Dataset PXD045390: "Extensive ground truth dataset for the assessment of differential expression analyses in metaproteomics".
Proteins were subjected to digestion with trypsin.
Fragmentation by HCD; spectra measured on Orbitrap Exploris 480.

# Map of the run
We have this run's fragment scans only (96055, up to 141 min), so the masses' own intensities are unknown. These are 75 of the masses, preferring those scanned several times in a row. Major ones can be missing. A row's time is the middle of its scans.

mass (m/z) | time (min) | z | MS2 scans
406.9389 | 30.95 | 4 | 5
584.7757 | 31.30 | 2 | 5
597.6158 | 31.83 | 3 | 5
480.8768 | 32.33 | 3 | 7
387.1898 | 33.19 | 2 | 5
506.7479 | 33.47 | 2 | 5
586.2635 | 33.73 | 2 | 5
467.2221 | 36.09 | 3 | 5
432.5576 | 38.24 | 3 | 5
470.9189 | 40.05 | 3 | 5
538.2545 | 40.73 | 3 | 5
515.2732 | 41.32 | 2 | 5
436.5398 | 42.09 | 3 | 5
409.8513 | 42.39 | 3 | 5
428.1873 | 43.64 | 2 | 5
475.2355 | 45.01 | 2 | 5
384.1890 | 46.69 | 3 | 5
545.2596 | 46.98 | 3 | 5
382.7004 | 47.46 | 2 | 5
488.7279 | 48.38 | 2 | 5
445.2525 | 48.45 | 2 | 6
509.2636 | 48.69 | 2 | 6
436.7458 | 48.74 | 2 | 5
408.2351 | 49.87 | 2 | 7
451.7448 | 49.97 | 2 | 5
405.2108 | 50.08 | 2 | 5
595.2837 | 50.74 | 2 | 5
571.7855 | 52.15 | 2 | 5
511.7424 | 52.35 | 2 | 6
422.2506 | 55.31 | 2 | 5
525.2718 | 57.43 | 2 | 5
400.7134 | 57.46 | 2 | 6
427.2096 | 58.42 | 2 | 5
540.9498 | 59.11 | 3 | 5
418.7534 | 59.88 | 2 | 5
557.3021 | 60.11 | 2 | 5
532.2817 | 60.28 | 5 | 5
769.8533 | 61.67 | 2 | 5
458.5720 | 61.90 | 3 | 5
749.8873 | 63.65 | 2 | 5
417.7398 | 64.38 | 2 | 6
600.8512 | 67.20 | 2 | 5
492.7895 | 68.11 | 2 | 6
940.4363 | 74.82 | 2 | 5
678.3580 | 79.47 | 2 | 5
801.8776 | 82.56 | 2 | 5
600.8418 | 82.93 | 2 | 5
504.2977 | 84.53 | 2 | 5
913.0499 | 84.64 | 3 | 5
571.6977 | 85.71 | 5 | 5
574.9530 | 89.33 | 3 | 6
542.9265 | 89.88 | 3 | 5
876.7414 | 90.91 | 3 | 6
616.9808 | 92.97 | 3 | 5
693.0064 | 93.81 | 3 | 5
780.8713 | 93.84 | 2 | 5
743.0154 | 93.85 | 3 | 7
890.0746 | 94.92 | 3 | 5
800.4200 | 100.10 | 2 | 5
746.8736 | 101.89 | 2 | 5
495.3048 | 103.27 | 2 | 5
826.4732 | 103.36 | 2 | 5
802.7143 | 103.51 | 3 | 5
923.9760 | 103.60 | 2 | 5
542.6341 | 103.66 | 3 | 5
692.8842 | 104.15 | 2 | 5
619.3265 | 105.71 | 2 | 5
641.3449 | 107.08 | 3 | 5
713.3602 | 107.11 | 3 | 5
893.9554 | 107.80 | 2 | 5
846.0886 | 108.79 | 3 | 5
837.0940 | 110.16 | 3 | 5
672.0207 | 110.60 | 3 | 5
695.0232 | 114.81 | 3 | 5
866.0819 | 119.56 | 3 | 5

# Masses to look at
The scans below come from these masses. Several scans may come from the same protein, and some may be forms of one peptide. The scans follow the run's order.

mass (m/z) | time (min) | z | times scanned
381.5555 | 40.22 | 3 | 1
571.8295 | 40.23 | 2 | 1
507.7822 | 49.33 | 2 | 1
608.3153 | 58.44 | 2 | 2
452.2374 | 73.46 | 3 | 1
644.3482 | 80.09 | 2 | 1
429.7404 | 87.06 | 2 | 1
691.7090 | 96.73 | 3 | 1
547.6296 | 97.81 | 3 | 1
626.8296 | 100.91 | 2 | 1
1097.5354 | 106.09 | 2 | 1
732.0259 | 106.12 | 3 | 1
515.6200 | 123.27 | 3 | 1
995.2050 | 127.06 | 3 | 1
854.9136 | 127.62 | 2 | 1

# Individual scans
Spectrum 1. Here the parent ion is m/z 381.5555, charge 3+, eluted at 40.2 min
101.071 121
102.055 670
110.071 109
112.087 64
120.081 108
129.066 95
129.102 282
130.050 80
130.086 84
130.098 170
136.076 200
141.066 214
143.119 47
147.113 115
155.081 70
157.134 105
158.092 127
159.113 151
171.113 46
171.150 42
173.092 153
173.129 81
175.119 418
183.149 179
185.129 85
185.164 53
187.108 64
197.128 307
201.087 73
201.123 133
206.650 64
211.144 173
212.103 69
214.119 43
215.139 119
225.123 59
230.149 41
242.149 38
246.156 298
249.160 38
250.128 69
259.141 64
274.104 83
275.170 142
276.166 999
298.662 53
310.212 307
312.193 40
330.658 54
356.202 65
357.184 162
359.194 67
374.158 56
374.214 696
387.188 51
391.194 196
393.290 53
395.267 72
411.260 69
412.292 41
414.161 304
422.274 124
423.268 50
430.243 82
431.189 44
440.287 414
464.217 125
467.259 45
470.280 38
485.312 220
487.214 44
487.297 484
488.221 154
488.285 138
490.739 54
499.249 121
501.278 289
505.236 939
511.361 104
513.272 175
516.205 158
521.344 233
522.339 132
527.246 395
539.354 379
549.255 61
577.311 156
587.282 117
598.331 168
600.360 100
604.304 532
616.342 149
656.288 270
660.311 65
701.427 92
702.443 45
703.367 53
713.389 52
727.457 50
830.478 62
Top candidate: KTPIVVNDTR
Probability: 99%
Protein: Fatty oxidation complex subunit (RL0594, Q1MLR6, Rhizobium johnstonii)
Fragment matches:
mz,ion
112.087,imm(R-NH3)
158.092,y1-NH3
175.119,y1
230.149,b2
259.141,y2-NH3
276.166,y2
310.212,int. PIV
312.193,int. TPI
391.194,y3
411.260,int. TPIV
412.292,a4
422.274,b4-H2O
440.287,b4
505.236,y4
511.361,a5
521.344,b5-H2O
539.354,b5
587.282,y5-NH3
604.304,y5
703.367,y6

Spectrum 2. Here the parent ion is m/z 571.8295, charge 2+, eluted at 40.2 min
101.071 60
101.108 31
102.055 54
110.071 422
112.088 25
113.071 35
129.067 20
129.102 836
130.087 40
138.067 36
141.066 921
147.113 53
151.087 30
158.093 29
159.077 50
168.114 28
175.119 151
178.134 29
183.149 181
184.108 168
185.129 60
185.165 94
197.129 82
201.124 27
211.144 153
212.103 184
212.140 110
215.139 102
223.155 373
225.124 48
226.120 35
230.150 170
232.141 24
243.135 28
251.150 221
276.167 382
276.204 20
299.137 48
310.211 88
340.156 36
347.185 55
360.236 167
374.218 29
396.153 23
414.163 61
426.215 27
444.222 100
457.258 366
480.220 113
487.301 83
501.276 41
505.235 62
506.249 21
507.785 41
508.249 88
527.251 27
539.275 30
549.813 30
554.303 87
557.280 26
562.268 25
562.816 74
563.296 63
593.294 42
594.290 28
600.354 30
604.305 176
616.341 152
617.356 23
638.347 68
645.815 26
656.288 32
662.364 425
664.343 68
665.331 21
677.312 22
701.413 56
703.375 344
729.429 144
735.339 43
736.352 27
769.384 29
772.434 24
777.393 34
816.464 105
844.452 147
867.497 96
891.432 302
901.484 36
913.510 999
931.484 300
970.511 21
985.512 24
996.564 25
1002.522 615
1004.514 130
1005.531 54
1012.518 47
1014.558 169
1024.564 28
The same neutral mass as scan 1, at another charge and at about the same time. The peaks in common include scan 1's b2, y1, y2, y4, y5 and y6.
Top candidate: KTPIVVNDTR
Probability: 99%
Protein: Fatty oxidation complex subunit (RL0594, Q1MLR6, Rhizobium johnstonii)
Fragment matches:
mz,ion
101.108,a1
112.088,imm(R-NH3)
158.093,y1-NH3
175.119,y1
212.140,b2-H2O
230.150,b2
276.167,y2
310.211,int. PIV
457.258,y8^2
505.235,y4
507.785,y9^2
604.305,y5
638.347,int. PIVVND
703.375,y6
816.464,y7
867.497,b8
913.510,y8
1014.558,y9
Another precursor seems to contribute: HINDPYVQR (2+, m/z 571.29): b2 251.150, b4 480.220, y5 662.364, y6 777.393, y7 891.432, y8 1004.514

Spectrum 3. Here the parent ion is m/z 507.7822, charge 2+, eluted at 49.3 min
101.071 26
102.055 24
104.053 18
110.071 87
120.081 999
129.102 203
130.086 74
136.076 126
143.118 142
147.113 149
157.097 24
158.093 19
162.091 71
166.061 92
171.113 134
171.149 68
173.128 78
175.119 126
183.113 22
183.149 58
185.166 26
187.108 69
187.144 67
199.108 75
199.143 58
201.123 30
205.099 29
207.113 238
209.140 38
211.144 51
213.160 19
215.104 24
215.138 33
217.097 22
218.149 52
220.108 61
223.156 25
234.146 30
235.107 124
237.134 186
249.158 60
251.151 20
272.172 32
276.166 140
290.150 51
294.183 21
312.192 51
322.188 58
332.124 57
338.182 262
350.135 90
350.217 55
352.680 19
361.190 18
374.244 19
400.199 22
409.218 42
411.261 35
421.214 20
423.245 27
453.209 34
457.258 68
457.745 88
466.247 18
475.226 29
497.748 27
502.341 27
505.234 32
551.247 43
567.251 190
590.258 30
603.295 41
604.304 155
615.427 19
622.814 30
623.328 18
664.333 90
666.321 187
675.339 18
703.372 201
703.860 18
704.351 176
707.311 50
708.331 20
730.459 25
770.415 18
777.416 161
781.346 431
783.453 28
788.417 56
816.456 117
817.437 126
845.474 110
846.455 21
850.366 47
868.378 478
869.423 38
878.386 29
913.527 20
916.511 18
Compared with scan 2, the neutral mass is about 128.09 Da lighter. Shared peaks include scan 2's y1, y2, y4, y5, y6, y7 and y8^2.
Top candidate: TPIVVNDTR
Probability: 90%
Protein: Fatty oxidation complex subunit (RL0594, Q1MLR6, Rhizobium johnstonii)
Fragment matches:
mz,ion
158.093,y1-NH3
171.113,a2
175.119,y1
199.108,b2
276.166,y2
294.183,b3-H2O
312.192,b3
411.261,b4
457.258,y8^2
505.234,y4
604.304,y5
703.372,y6
816.456,y7
Another precursor seems to contribute: FSDVNDYR (2+, m/z 508.23): b2 235.107, y2 338.182, b3 350.135, y3 453.209, y4 567.251, y5 666.321, y6 781.346, y7 868.378

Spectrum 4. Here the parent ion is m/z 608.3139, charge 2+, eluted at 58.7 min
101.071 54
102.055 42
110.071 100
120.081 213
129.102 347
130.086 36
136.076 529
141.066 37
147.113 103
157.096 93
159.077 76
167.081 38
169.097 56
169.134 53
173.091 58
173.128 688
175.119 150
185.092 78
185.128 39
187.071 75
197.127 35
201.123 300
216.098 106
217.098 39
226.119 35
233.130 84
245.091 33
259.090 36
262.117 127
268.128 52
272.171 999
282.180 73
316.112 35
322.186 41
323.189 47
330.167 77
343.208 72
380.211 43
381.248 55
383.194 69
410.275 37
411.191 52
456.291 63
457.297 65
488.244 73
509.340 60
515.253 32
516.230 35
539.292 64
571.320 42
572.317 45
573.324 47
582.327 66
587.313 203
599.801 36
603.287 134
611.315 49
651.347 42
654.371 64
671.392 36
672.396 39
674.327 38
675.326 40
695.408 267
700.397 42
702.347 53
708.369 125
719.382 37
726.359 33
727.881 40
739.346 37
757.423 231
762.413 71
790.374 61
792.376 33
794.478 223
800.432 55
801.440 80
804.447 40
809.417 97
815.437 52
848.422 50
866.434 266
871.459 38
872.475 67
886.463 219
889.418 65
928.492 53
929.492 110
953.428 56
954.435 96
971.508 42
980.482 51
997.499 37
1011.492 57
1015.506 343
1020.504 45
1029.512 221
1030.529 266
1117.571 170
Top candidate: TVEEGIVTDPR
Probability: 99%
Protein: Fatty oxidation complex subunit (RL0594, Q1MLR6, Rhizobium johnstonii)
Fragment matches:
mz,ion
102.055,imm(E)
173.128,a2
175.119,y1
201.123,b2
272.171,y2
316.112,int. EEG
330.167,b3
488.244,y4
516.230,b5
587.313,y5
599.801,precursor-NH3^2
700.397,y6
757.423,y7
886.463,y8
997.499,y9-H2O
1015.506,y9

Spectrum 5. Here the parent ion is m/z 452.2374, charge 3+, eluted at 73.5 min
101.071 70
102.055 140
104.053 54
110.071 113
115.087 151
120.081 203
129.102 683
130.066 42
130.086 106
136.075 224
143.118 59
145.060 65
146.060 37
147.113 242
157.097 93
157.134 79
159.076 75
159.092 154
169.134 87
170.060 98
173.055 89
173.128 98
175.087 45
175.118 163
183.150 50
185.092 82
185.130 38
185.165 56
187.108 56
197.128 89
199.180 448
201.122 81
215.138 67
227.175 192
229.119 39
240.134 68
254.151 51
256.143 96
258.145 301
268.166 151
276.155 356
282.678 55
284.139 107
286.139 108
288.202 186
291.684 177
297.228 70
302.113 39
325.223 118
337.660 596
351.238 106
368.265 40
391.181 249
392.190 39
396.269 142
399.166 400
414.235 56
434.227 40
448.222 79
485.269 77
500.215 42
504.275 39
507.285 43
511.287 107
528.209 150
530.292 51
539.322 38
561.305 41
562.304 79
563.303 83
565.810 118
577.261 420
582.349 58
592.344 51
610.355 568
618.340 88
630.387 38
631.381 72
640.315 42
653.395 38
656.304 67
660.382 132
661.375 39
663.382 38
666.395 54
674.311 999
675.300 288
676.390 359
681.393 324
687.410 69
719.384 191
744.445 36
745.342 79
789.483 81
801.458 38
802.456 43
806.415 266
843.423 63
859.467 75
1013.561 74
Top candidate: DGLKPVAPWDEK
Probability: 99%
Protein: Fatty oxidation complex subunit (RL0594, Q1MLR6, Rhizobium johnstonii)
Fragment matches:
mz,ion
102.055,imm(E)
129.102,y1-H2O
130.066,y2-NH3^2
130.086,y1-NH3
145.060,a2
147.113,y1
159.092,imm(W)
173.055,b2
258.145,a3
268.166,int. PVA
276.155,y2
286.139,b3
325.223,int. KPV
337.660,y5^2
391.181,y3
399.166,int. PWD
414.235,b4
511.287,b5
528.209,int. PWDE
577.261,y4
592.344,b6-H2O
610.355,b6
653.395,a7
656.304,y5-H2O
663.382,b7-H2O
674.311,y5
681.393,b7

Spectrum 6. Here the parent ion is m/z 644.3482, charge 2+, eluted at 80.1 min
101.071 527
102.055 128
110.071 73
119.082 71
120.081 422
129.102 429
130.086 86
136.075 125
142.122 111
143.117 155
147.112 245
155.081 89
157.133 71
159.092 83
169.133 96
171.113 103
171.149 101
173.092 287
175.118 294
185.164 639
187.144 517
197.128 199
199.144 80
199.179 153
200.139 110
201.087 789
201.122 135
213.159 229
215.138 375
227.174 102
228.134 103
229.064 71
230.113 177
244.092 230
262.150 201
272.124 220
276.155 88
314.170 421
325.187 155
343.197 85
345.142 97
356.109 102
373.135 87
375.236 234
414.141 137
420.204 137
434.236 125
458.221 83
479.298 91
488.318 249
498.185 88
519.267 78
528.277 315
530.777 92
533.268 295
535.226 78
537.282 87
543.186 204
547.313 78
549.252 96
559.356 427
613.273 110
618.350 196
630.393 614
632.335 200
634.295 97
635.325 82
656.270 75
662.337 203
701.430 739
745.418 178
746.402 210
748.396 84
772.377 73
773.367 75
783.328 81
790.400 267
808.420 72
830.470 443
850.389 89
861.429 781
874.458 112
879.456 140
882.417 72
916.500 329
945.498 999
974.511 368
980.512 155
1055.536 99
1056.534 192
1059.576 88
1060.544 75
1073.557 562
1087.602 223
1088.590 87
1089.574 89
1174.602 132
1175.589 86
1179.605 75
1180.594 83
Top candidate: LTQDEAAALLSR
Probability: 99%
Protein: Fatty oxidation complex subunit (RL0594, Q1MLR6, Rhizobium johnstonii)
Fragment matches:
mz,ion
101.071,imm(Q)
102.055,imm(E)
175.118,y1
187.144,a2
197.128,b2-H2O
215.138,b2
262.150,y2
272.124,int. EAA
325.187,b3-H2O
343.197,b3
345.142,int. TQD
373.135,int. QDE
375.236,y3
458.221,b4
488.318,y4
528.277,y10-H2O^2
537.282,y10^2
559.356,y5
630.393,y6
701.430,y7
830.470,y8
945.498,y9
1055.536,y10-H2O
1056.534,y10-NH3
1073.557,y10
1174.602,y11

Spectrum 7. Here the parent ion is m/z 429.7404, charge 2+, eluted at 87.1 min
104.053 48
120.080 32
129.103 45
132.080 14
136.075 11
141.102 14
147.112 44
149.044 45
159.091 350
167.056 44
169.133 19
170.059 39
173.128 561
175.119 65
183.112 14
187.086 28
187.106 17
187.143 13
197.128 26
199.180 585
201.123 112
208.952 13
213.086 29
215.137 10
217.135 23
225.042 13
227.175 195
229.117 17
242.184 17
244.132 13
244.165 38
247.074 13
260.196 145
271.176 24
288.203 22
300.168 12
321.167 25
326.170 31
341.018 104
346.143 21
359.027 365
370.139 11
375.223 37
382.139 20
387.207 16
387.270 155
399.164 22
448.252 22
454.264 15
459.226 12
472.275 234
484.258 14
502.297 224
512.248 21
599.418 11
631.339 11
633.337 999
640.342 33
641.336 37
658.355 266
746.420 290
Top candidate: SLWPDLK
Probability: 99%
Protein: Fatty oxidation complex subunit (RL0594, Q1MLR6, Rhizobium johnstonii)
Fragment matches:
mz,ion
129.103,y1-H2O
147.112,y1
159.091,imm(W)
173.128,a2
183.112,b2-H2O
201.123,b2
242.184,y2-H2O
260.196,y2
321.167,y5-NH3^2
326.170,int. PDL
375.223,y3
399.164,int. WPD
454.264,y4-H2O
472.275,y4
484.258,b4
512.248,int. LWPD
640.342,y5-H2O
658.355,y5
Another precursor seems to contribute: LLMDVIR (2+, m/z 430.26): y1 175.119, b2 227.175, y2 288.203, y3 387.270, y4 502.297, y5 633.337, y6 746.420

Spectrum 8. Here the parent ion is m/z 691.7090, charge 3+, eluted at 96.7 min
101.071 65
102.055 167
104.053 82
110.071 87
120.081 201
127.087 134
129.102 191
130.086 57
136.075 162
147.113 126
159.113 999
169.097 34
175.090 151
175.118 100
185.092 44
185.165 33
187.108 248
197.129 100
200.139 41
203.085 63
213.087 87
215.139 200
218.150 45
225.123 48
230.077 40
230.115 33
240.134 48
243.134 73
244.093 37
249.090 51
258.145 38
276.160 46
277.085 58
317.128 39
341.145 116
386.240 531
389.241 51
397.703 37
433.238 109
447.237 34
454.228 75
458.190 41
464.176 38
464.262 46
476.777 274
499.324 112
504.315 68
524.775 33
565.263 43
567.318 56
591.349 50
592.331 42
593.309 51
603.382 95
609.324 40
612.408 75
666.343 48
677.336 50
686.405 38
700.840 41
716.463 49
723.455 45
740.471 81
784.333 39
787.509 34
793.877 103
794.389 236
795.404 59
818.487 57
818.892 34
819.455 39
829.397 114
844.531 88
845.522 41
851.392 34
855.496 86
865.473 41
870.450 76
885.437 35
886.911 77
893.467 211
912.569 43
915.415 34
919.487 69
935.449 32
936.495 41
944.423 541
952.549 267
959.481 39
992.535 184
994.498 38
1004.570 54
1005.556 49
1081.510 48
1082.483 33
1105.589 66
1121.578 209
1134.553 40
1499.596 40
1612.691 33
Top candidate: AMNLVHQVVEPDQLIPAAK
Probability: 99%
Protein: Fatty oxidation complex subunit (RL0594, Q1MLR6, Rhizobium johnstonii)
Fragment matches:
mz,ion
101.071,imm(Q)
102.055,imm(E)
104.053,imm(M)
110.071,imm(H)
129.102,y1-H2O
130.086,y1-NH3
147.113,y1
175.090,a2
200.139,y2-H2O
203.085,b2
218.150,y2
240.134,int. PAA
317.128,b3
341.145,int. PDQ
386.240,y4
397.703,b7^2
447.237,b8^2
454.228,int. PDQL
464.262,int. NLVH
476.777,y9^2
499.324,y5
567.318,int. PDQLI
612.408,y6
666.343,b6
740.471,y7
855.496,y8
865.473,a8
893.467,b8
919.487,b17-H2O^2
952.549,y9
992.535,b9
1121.578,b10

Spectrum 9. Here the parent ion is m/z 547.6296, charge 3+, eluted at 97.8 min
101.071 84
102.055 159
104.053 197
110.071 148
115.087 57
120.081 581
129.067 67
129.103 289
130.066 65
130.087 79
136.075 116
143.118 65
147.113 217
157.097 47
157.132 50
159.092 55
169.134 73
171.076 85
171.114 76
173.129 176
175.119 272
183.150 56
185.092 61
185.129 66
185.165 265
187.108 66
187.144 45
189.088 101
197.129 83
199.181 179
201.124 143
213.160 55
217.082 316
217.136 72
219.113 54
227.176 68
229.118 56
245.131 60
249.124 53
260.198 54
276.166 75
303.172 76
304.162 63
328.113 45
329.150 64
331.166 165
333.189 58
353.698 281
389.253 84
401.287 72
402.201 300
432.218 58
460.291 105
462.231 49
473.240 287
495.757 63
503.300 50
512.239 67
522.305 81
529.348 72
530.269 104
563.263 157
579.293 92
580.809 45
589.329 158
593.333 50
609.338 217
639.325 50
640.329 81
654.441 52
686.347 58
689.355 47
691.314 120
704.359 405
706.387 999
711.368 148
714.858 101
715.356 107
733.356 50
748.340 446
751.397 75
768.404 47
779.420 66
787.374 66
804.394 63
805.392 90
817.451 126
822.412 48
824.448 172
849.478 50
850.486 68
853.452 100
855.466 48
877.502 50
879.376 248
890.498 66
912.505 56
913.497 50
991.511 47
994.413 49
Top candidate: AKPDDIALLDEALTR
Probability: 90%
Protein: GntR family transcriptional regulator (pRL120399, Q1M464, Rhizobium johnstonii)
Fragment matches:
mz,ion
102.055,imm(E)
175.119,y1
276.166,y2
389.253,y3
460.291,y4
589.329,y5
640.329,b6
686.347,y6-H2O
704.359,y6
711.368,b7
817.451,y7
824.448,b8
912.505,y8-H2O
913.497,y8-NH3

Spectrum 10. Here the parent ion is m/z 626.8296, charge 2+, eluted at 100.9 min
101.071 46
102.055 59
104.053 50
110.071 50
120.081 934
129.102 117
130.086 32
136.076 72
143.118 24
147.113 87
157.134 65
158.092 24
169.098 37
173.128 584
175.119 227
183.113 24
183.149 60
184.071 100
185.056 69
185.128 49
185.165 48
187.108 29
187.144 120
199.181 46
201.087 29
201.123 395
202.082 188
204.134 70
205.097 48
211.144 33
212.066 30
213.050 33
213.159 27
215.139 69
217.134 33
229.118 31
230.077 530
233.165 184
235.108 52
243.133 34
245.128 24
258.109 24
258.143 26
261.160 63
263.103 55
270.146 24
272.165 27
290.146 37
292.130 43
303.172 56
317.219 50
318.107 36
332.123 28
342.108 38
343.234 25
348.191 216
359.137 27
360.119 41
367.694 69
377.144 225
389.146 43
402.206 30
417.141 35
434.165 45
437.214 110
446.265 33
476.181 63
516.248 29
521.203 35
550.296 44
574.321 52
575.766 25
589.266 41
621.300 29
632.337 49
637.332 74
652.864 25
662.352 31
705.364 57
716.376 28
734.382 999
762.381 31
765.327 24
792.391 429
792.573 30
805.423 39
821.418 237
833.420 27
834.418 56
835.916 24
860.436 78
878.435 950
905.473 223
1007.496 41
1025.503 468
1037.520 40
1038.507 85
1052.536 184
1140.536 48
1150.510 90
Top candidate: SLFISMQELGK
Probability: 90%
Protein: Fatty oxidation complex subunit (RL0594, Q1MLR6, Rhizobium johnstonii)
Fragment matches:
mz,ion
101.071,imm(Q)
102.055,imm(E)
104.053,imm(M)
120.081,imm(F)
129.102,y1-H2O
130.086,y1-NH3
147.113,y1
173.128,a2
183.113,b2-H2O
187.108,y2-NH3
201.123,b2
204.134,y2
317.219,y3
348.191,b3
389.146,int. MQE
446.265,y4
476.181,int. SMQE
574.321,y5
705.364,y6
792.391,y7
905.473,y8
1052.536,y9

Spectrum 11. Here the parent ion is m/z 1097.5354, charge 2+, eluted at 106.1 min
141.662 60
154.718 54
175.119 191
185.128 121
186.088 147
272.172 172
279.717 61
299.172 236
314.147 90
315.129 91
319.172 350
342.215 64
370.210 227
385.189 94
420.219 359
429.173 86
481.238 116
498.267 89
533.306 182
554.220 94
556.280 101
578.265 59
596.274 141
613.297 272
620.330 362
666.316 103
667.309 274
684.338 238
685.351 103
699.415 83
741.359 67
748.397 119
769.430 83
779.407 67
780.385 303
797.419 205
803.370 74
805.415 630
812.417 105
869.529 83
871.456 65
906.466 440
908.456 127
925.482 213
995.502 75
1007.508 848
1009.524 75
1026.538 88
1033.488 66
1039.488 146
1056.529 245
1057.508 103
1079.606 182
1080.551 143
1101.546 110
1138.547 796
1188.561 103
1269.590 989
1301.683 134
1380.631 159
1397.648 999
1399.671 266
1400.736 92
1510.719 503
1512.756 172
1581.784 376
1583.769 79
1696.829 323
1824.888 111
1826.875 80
Top candidate: LANAQDALQMMTTGQSLTGSR
Probability: 99%
Protein: Fatty oxidation complex subunit (RL0594, Q1MLR6, Rhizobium johnstonii)
Fragment matches:
mz,ion
175.119,y1
185.128,b2
186.088,int. AN
299.172,b3
314.147,int. NAQ
315.129,int. AQD
319.172,y3
342.215,a4
370.210,b4
420.219,y4
429.173,int. NAQD
481.238,b5-NH3
498.267,b5
533.306,y5
596.274,b6-NH3
613.297,b6
620.330,y6
666.316,b7-H2O
667.309,b7-NH3
684.338,b7
748.397,y7
779.407,b8-H2O
780.385,b8-NH3
797.419,b8
805.415,y8
906.466,y9
908.456,b9-NH3
925.482,b9
1007.508,y10
1039.488,b10-NH3
1056.529,b10
1138.547,y11
1269.590,y12
1380.631,y13-NH3
1397.648,y13
1510.719,y14
1581.784,y15
1696.829,y16
1824.888,y17

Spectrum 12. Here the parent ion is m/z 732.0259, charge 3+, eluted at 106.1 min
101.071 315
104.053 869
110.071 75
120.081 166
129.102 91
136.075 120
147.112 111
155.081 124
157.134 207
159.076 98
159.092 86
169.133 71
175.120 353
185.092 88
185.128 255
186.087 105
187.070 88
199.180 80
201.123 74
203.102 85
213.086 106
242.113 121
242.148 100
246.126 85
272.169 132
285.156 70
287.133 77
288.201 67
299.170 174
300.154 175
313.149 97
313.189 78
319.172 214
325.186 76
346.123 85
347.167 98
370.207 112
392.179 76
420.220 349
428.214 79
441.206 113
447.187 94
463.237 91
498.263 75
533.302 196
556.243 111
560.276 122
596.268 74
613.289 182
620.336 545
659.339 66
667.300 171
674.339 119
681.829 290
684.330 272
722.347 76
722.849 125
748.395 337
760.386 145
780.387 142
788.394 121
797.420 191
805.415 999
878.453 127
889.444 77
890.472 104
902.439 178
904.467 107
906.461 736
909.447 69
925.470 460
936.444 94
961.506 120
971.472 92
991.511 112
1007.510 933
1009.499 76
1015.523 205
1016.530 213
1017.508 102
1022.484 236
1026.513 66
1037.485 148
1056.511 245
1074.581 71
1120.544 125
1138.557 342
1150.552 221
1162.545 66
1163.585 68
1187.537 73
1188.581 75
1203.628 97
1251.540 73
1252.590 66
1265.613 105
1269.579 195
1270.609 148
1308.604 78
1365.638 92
Same neutral mass as scan 11, at another charge and at about the same time. The peaks in common include that scan's y5, y6, y7, y8, y9, y10, y11 and y12.
Top candidate: LANAQDALQMMTTGQSLTGSR
Probability: 99%
Protein: Fatty oxidation complex subunit (RL0594, Q1MLR6, Rhizobium johnstonii)
Fragment matches:
mz,ion
101.071,imm(Q)
104.053,imm(M)
157.134,a2
159.076,int. TG
175.120,y1
185.092,int. TT-H2O
185.128,b2
186.087,int. AN
187.070,int. DA
201.123,int. SL
203.102,int. TT
242.148,int. LQ
287.133,int. TGQ
299.170,b3
300.154,int. DAL
319.172,y3
370.207,b4
420.220,y4
428.214,int. QDAL
498.263,b5
533.302,y5
596.268,b6-NH3
613.289,b6
620.336,y6
667.300,b7-NH3
684.330,b7
748.395,y7
780.387,b8-NH3
788.394,y8-NH3
797.420,b8
805.415,y8
889.444,y9-NH3
906.461,y9
925.470,b9
1007.510,y10
1056.511,b10
1120.544,y11-H2O
1138.557,y11
1187.537,b11
1269.579,y12

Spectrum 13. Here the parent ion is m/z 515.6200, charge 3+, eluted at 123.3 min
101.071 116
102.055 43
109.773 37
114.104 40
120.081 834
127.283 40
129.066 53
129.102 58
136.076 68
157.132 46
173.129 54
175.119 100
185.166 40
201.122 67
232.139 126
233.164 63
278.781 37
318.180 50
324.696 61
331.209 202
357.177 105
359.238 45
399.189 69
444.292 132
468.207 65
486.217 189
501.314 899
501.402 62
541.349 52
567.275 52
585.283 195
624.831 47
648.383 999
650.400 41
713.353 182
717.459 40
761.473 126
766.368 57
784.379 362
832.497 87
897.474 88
Top candidate: SPETAVQALFGLVGR
Probability: 99%
Protein: Fatty oxidation complex subunit (RL0594, Q1MLR6, Rhizobium johnstonii)
Fragment matches:
mz,ion
101.071,imm(Q)
102.055,imm(E)
120.081,imm(F)
175.119,y1
232.139,y2
318.180,int. LFG
324.696,y6^2
331.209,y3
399.189,int. PETA
444.292,y4
468.207,b5-H2O
486.217,b5
501.314,y5
567.275,b6-H2O
585.283,b6
648.383,y6
713.353,b7
761.473,y7
766.368,b8-H2O
784.379,b8
832.497,y8
897.474,b9

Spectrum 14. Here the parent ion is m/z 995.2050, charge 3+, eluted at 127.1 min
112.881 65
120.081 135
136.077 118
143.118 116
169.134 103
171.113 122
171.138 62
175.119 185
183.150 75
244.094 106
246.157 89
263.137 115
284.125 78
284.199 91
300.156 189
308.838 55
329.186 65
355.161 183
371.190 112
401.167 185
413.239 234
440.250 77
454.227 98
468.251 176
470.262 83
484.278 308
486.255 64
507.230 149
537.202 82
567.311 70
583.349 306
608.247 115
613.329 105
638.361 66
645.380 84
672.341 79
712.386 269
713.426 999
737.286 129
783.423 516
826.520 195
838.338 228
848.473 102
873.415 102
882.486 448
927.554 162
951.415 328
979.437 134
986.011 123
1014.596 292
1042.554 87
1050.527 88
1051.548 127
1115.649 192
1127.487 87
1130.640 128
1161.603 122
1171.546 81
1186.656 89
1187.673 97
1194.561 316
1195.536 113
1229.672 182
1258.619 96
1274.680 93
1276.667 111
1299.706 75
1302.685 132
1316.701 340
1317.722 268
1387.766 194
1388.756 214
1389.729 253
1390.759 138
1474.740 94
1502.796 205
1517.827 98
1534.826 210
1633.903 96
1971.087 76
Top candidate: AVIEAVEAVLPEGAVFASNTSTLPISGLAR picked at isotope +1
Probability: 95%
Protein: Fatty oxidation complex subunit (RL0594, Q1MLR6, Rhizobium johnstonii)
Fragment matches:
mz,ion
120.081,imm(F)
143.118,a2
171.113,b2
175.119,y1
246.157,y2
284.125,int. PEG
284.199,b3
300.156,int. EAV
355.161,int. PEGA
371.190,int. AVEA
413.239,b4
454.227,int. PEGAV
484.278,b5
583.349,b6
712.386,b7
713.426,y7
783.423,b8
826.520,y8
882.486,b9
927.554,y9
986.011,y20-NH3^2
1014.596,y10
1042.554,y21-NH3^2
1115.649,y11
1229.672,y12
1276.667,y26-H2O^2
1299.706,y13-NH3
1316.701,y13
1387.766,y14
1534.826,y15
1633.903,y16

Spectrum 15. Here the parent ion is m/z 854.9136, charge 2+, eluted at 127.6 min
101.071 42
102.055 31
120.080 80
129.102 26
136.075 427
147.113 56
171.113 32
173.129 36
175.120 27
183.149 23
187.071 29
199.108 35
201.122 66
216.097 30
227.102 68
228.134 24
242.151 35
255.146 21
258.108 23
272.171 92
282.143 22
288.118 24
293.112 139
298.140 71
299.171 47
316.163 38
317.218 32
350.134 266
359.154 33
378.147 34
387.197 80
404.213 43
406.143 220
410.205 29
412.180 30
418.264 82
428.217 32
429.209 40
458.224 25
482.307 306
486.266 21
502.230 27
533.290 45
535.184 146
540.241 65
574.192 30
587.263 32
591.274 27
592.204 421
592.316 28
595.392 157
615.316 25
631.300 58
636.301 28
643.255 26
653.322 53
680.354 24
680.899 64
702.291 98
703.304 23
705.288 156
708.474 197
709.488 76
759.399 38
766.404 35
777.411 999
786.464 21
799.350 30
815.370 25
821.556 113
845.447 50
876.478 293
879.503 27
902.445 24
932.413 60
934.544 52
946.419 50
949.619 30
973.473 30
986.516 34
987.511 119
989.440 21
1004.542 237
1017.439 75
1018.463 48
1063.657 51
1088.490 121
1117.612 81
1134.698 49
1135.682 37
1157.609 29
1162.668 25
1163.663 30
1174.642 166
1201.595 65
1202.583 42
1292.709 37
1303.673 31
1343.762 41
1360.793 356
Top candidate: C(+39.99)VYEGLQVPFDTGLK
Probability: 70%
Protein: Fatty oxidation complex subunit (RL0594, Q1MLR6, Rhizobium johnstonii), if the peptide is right
Fragment matches:
mz,ion
101.071,imm(Q)
102.055,imm(E)
120.080,imm(F)
129.102,y1-H2O
136.075,imm(Y)
147.113,y1
171.113,int. GL
187.071,int. EG
228.134,int. QV
242.151,int. LQ
293.112,int. YE
299.171,int. GLQ
317.218,y3
350.134,int. YEG
378.147,a3
406.143,b3
418.264,y4
533.290,y5
535.184,b4
574.192,b5-H2O
592.204,b5
680.354,y6
705.288,b6
759.399,y7-H2O
777.411,y7
876.478,y8
932.413,b8
986.516,y9-H2O
987.511,y9-NH3
1004.542,y9
1117.612,y10
1157.609,y11-NH3
1174.642,y11
1303.673,y12

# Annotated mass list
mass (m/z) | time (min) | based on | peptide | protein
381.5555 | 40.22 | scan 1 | KTPIVVNDTR | Fatty oxidation complex subunit (Q1MLR6)
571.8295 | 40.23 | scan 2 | KTPIVVNDTR | Fatty oxidation complex subunit (Q1MLR6)
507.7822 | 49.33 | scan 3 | TPIVVNDTR | Fatty oxidation complex subunit (Q1MLR6)
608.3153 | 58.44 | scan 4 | TVEEGIVTDPR | Fatty oxidation complex subunit (Q1MLR6)
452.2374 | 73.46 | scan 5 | DGLKPVAPWDEK | Fatty oxidation complex subunit (Q1MLR6)
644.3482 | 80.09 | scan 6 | LTQDEAAALLSR | Fatty oxidation complex subunit (Q1MLR6)
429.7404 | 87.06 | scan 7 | SLWPDLK | Fatty oxidation complex subunit (Q1MLR6)
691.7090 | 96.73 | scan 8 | AMNLVHQVVEPDQLIPAAK | Fatty oxidation complex subunit (Q1MLR6)
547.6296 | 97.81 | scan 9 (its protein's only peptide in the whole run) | AKPDDIALLDEALTR | GntR family transcriptional regulator (Q1M464) (rests on one peptide)
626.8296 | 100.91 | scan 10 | SLFISMQELGK | Fatty oxidation complex subunit (Q1MLR6)
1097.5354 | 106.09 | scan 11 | LANAQDALQMMTTGQSLTGSR | Fatty oxidation complex subunit (Q1MLR6)
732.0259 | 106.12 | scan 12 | LANAQDALQMMTTGQSLTGSR | Fatty oxidation complex subunit (Q1MLR6)
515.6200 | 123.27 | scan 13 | SPETAVQALFGLVGR | Fatty oxidation complex subunit (Q1MLR6)
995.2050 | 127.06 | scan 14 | AVIEAVEAVLPEGAVFASNTSTLPISGLAR picked at isotope +1 | Fatty oxidation complex subunit (Q1MLR6)
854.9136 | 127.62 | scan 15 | C(+39.99)VYEGLQVPFDTGLK (uncertain) | Fatty oxidation complex subunit (Q1MLR6), if the peptide is right

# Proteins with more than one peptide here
- Scans 1, 2, 3, 4, 5, 6, 7, 8, 10, 11, 12, 13 and 14: 11 peptides of Fatty oxidation complex subunit (RL0594, Q1MLR6, Rhizobium johnstonii). These scans cover residues 86-100, 169-189, 192-210, 215-226, 303-313, 382-393, 422-451, 499-508, 614-620 and 651-661 of its 737 residues. Scan 15 may belong here too.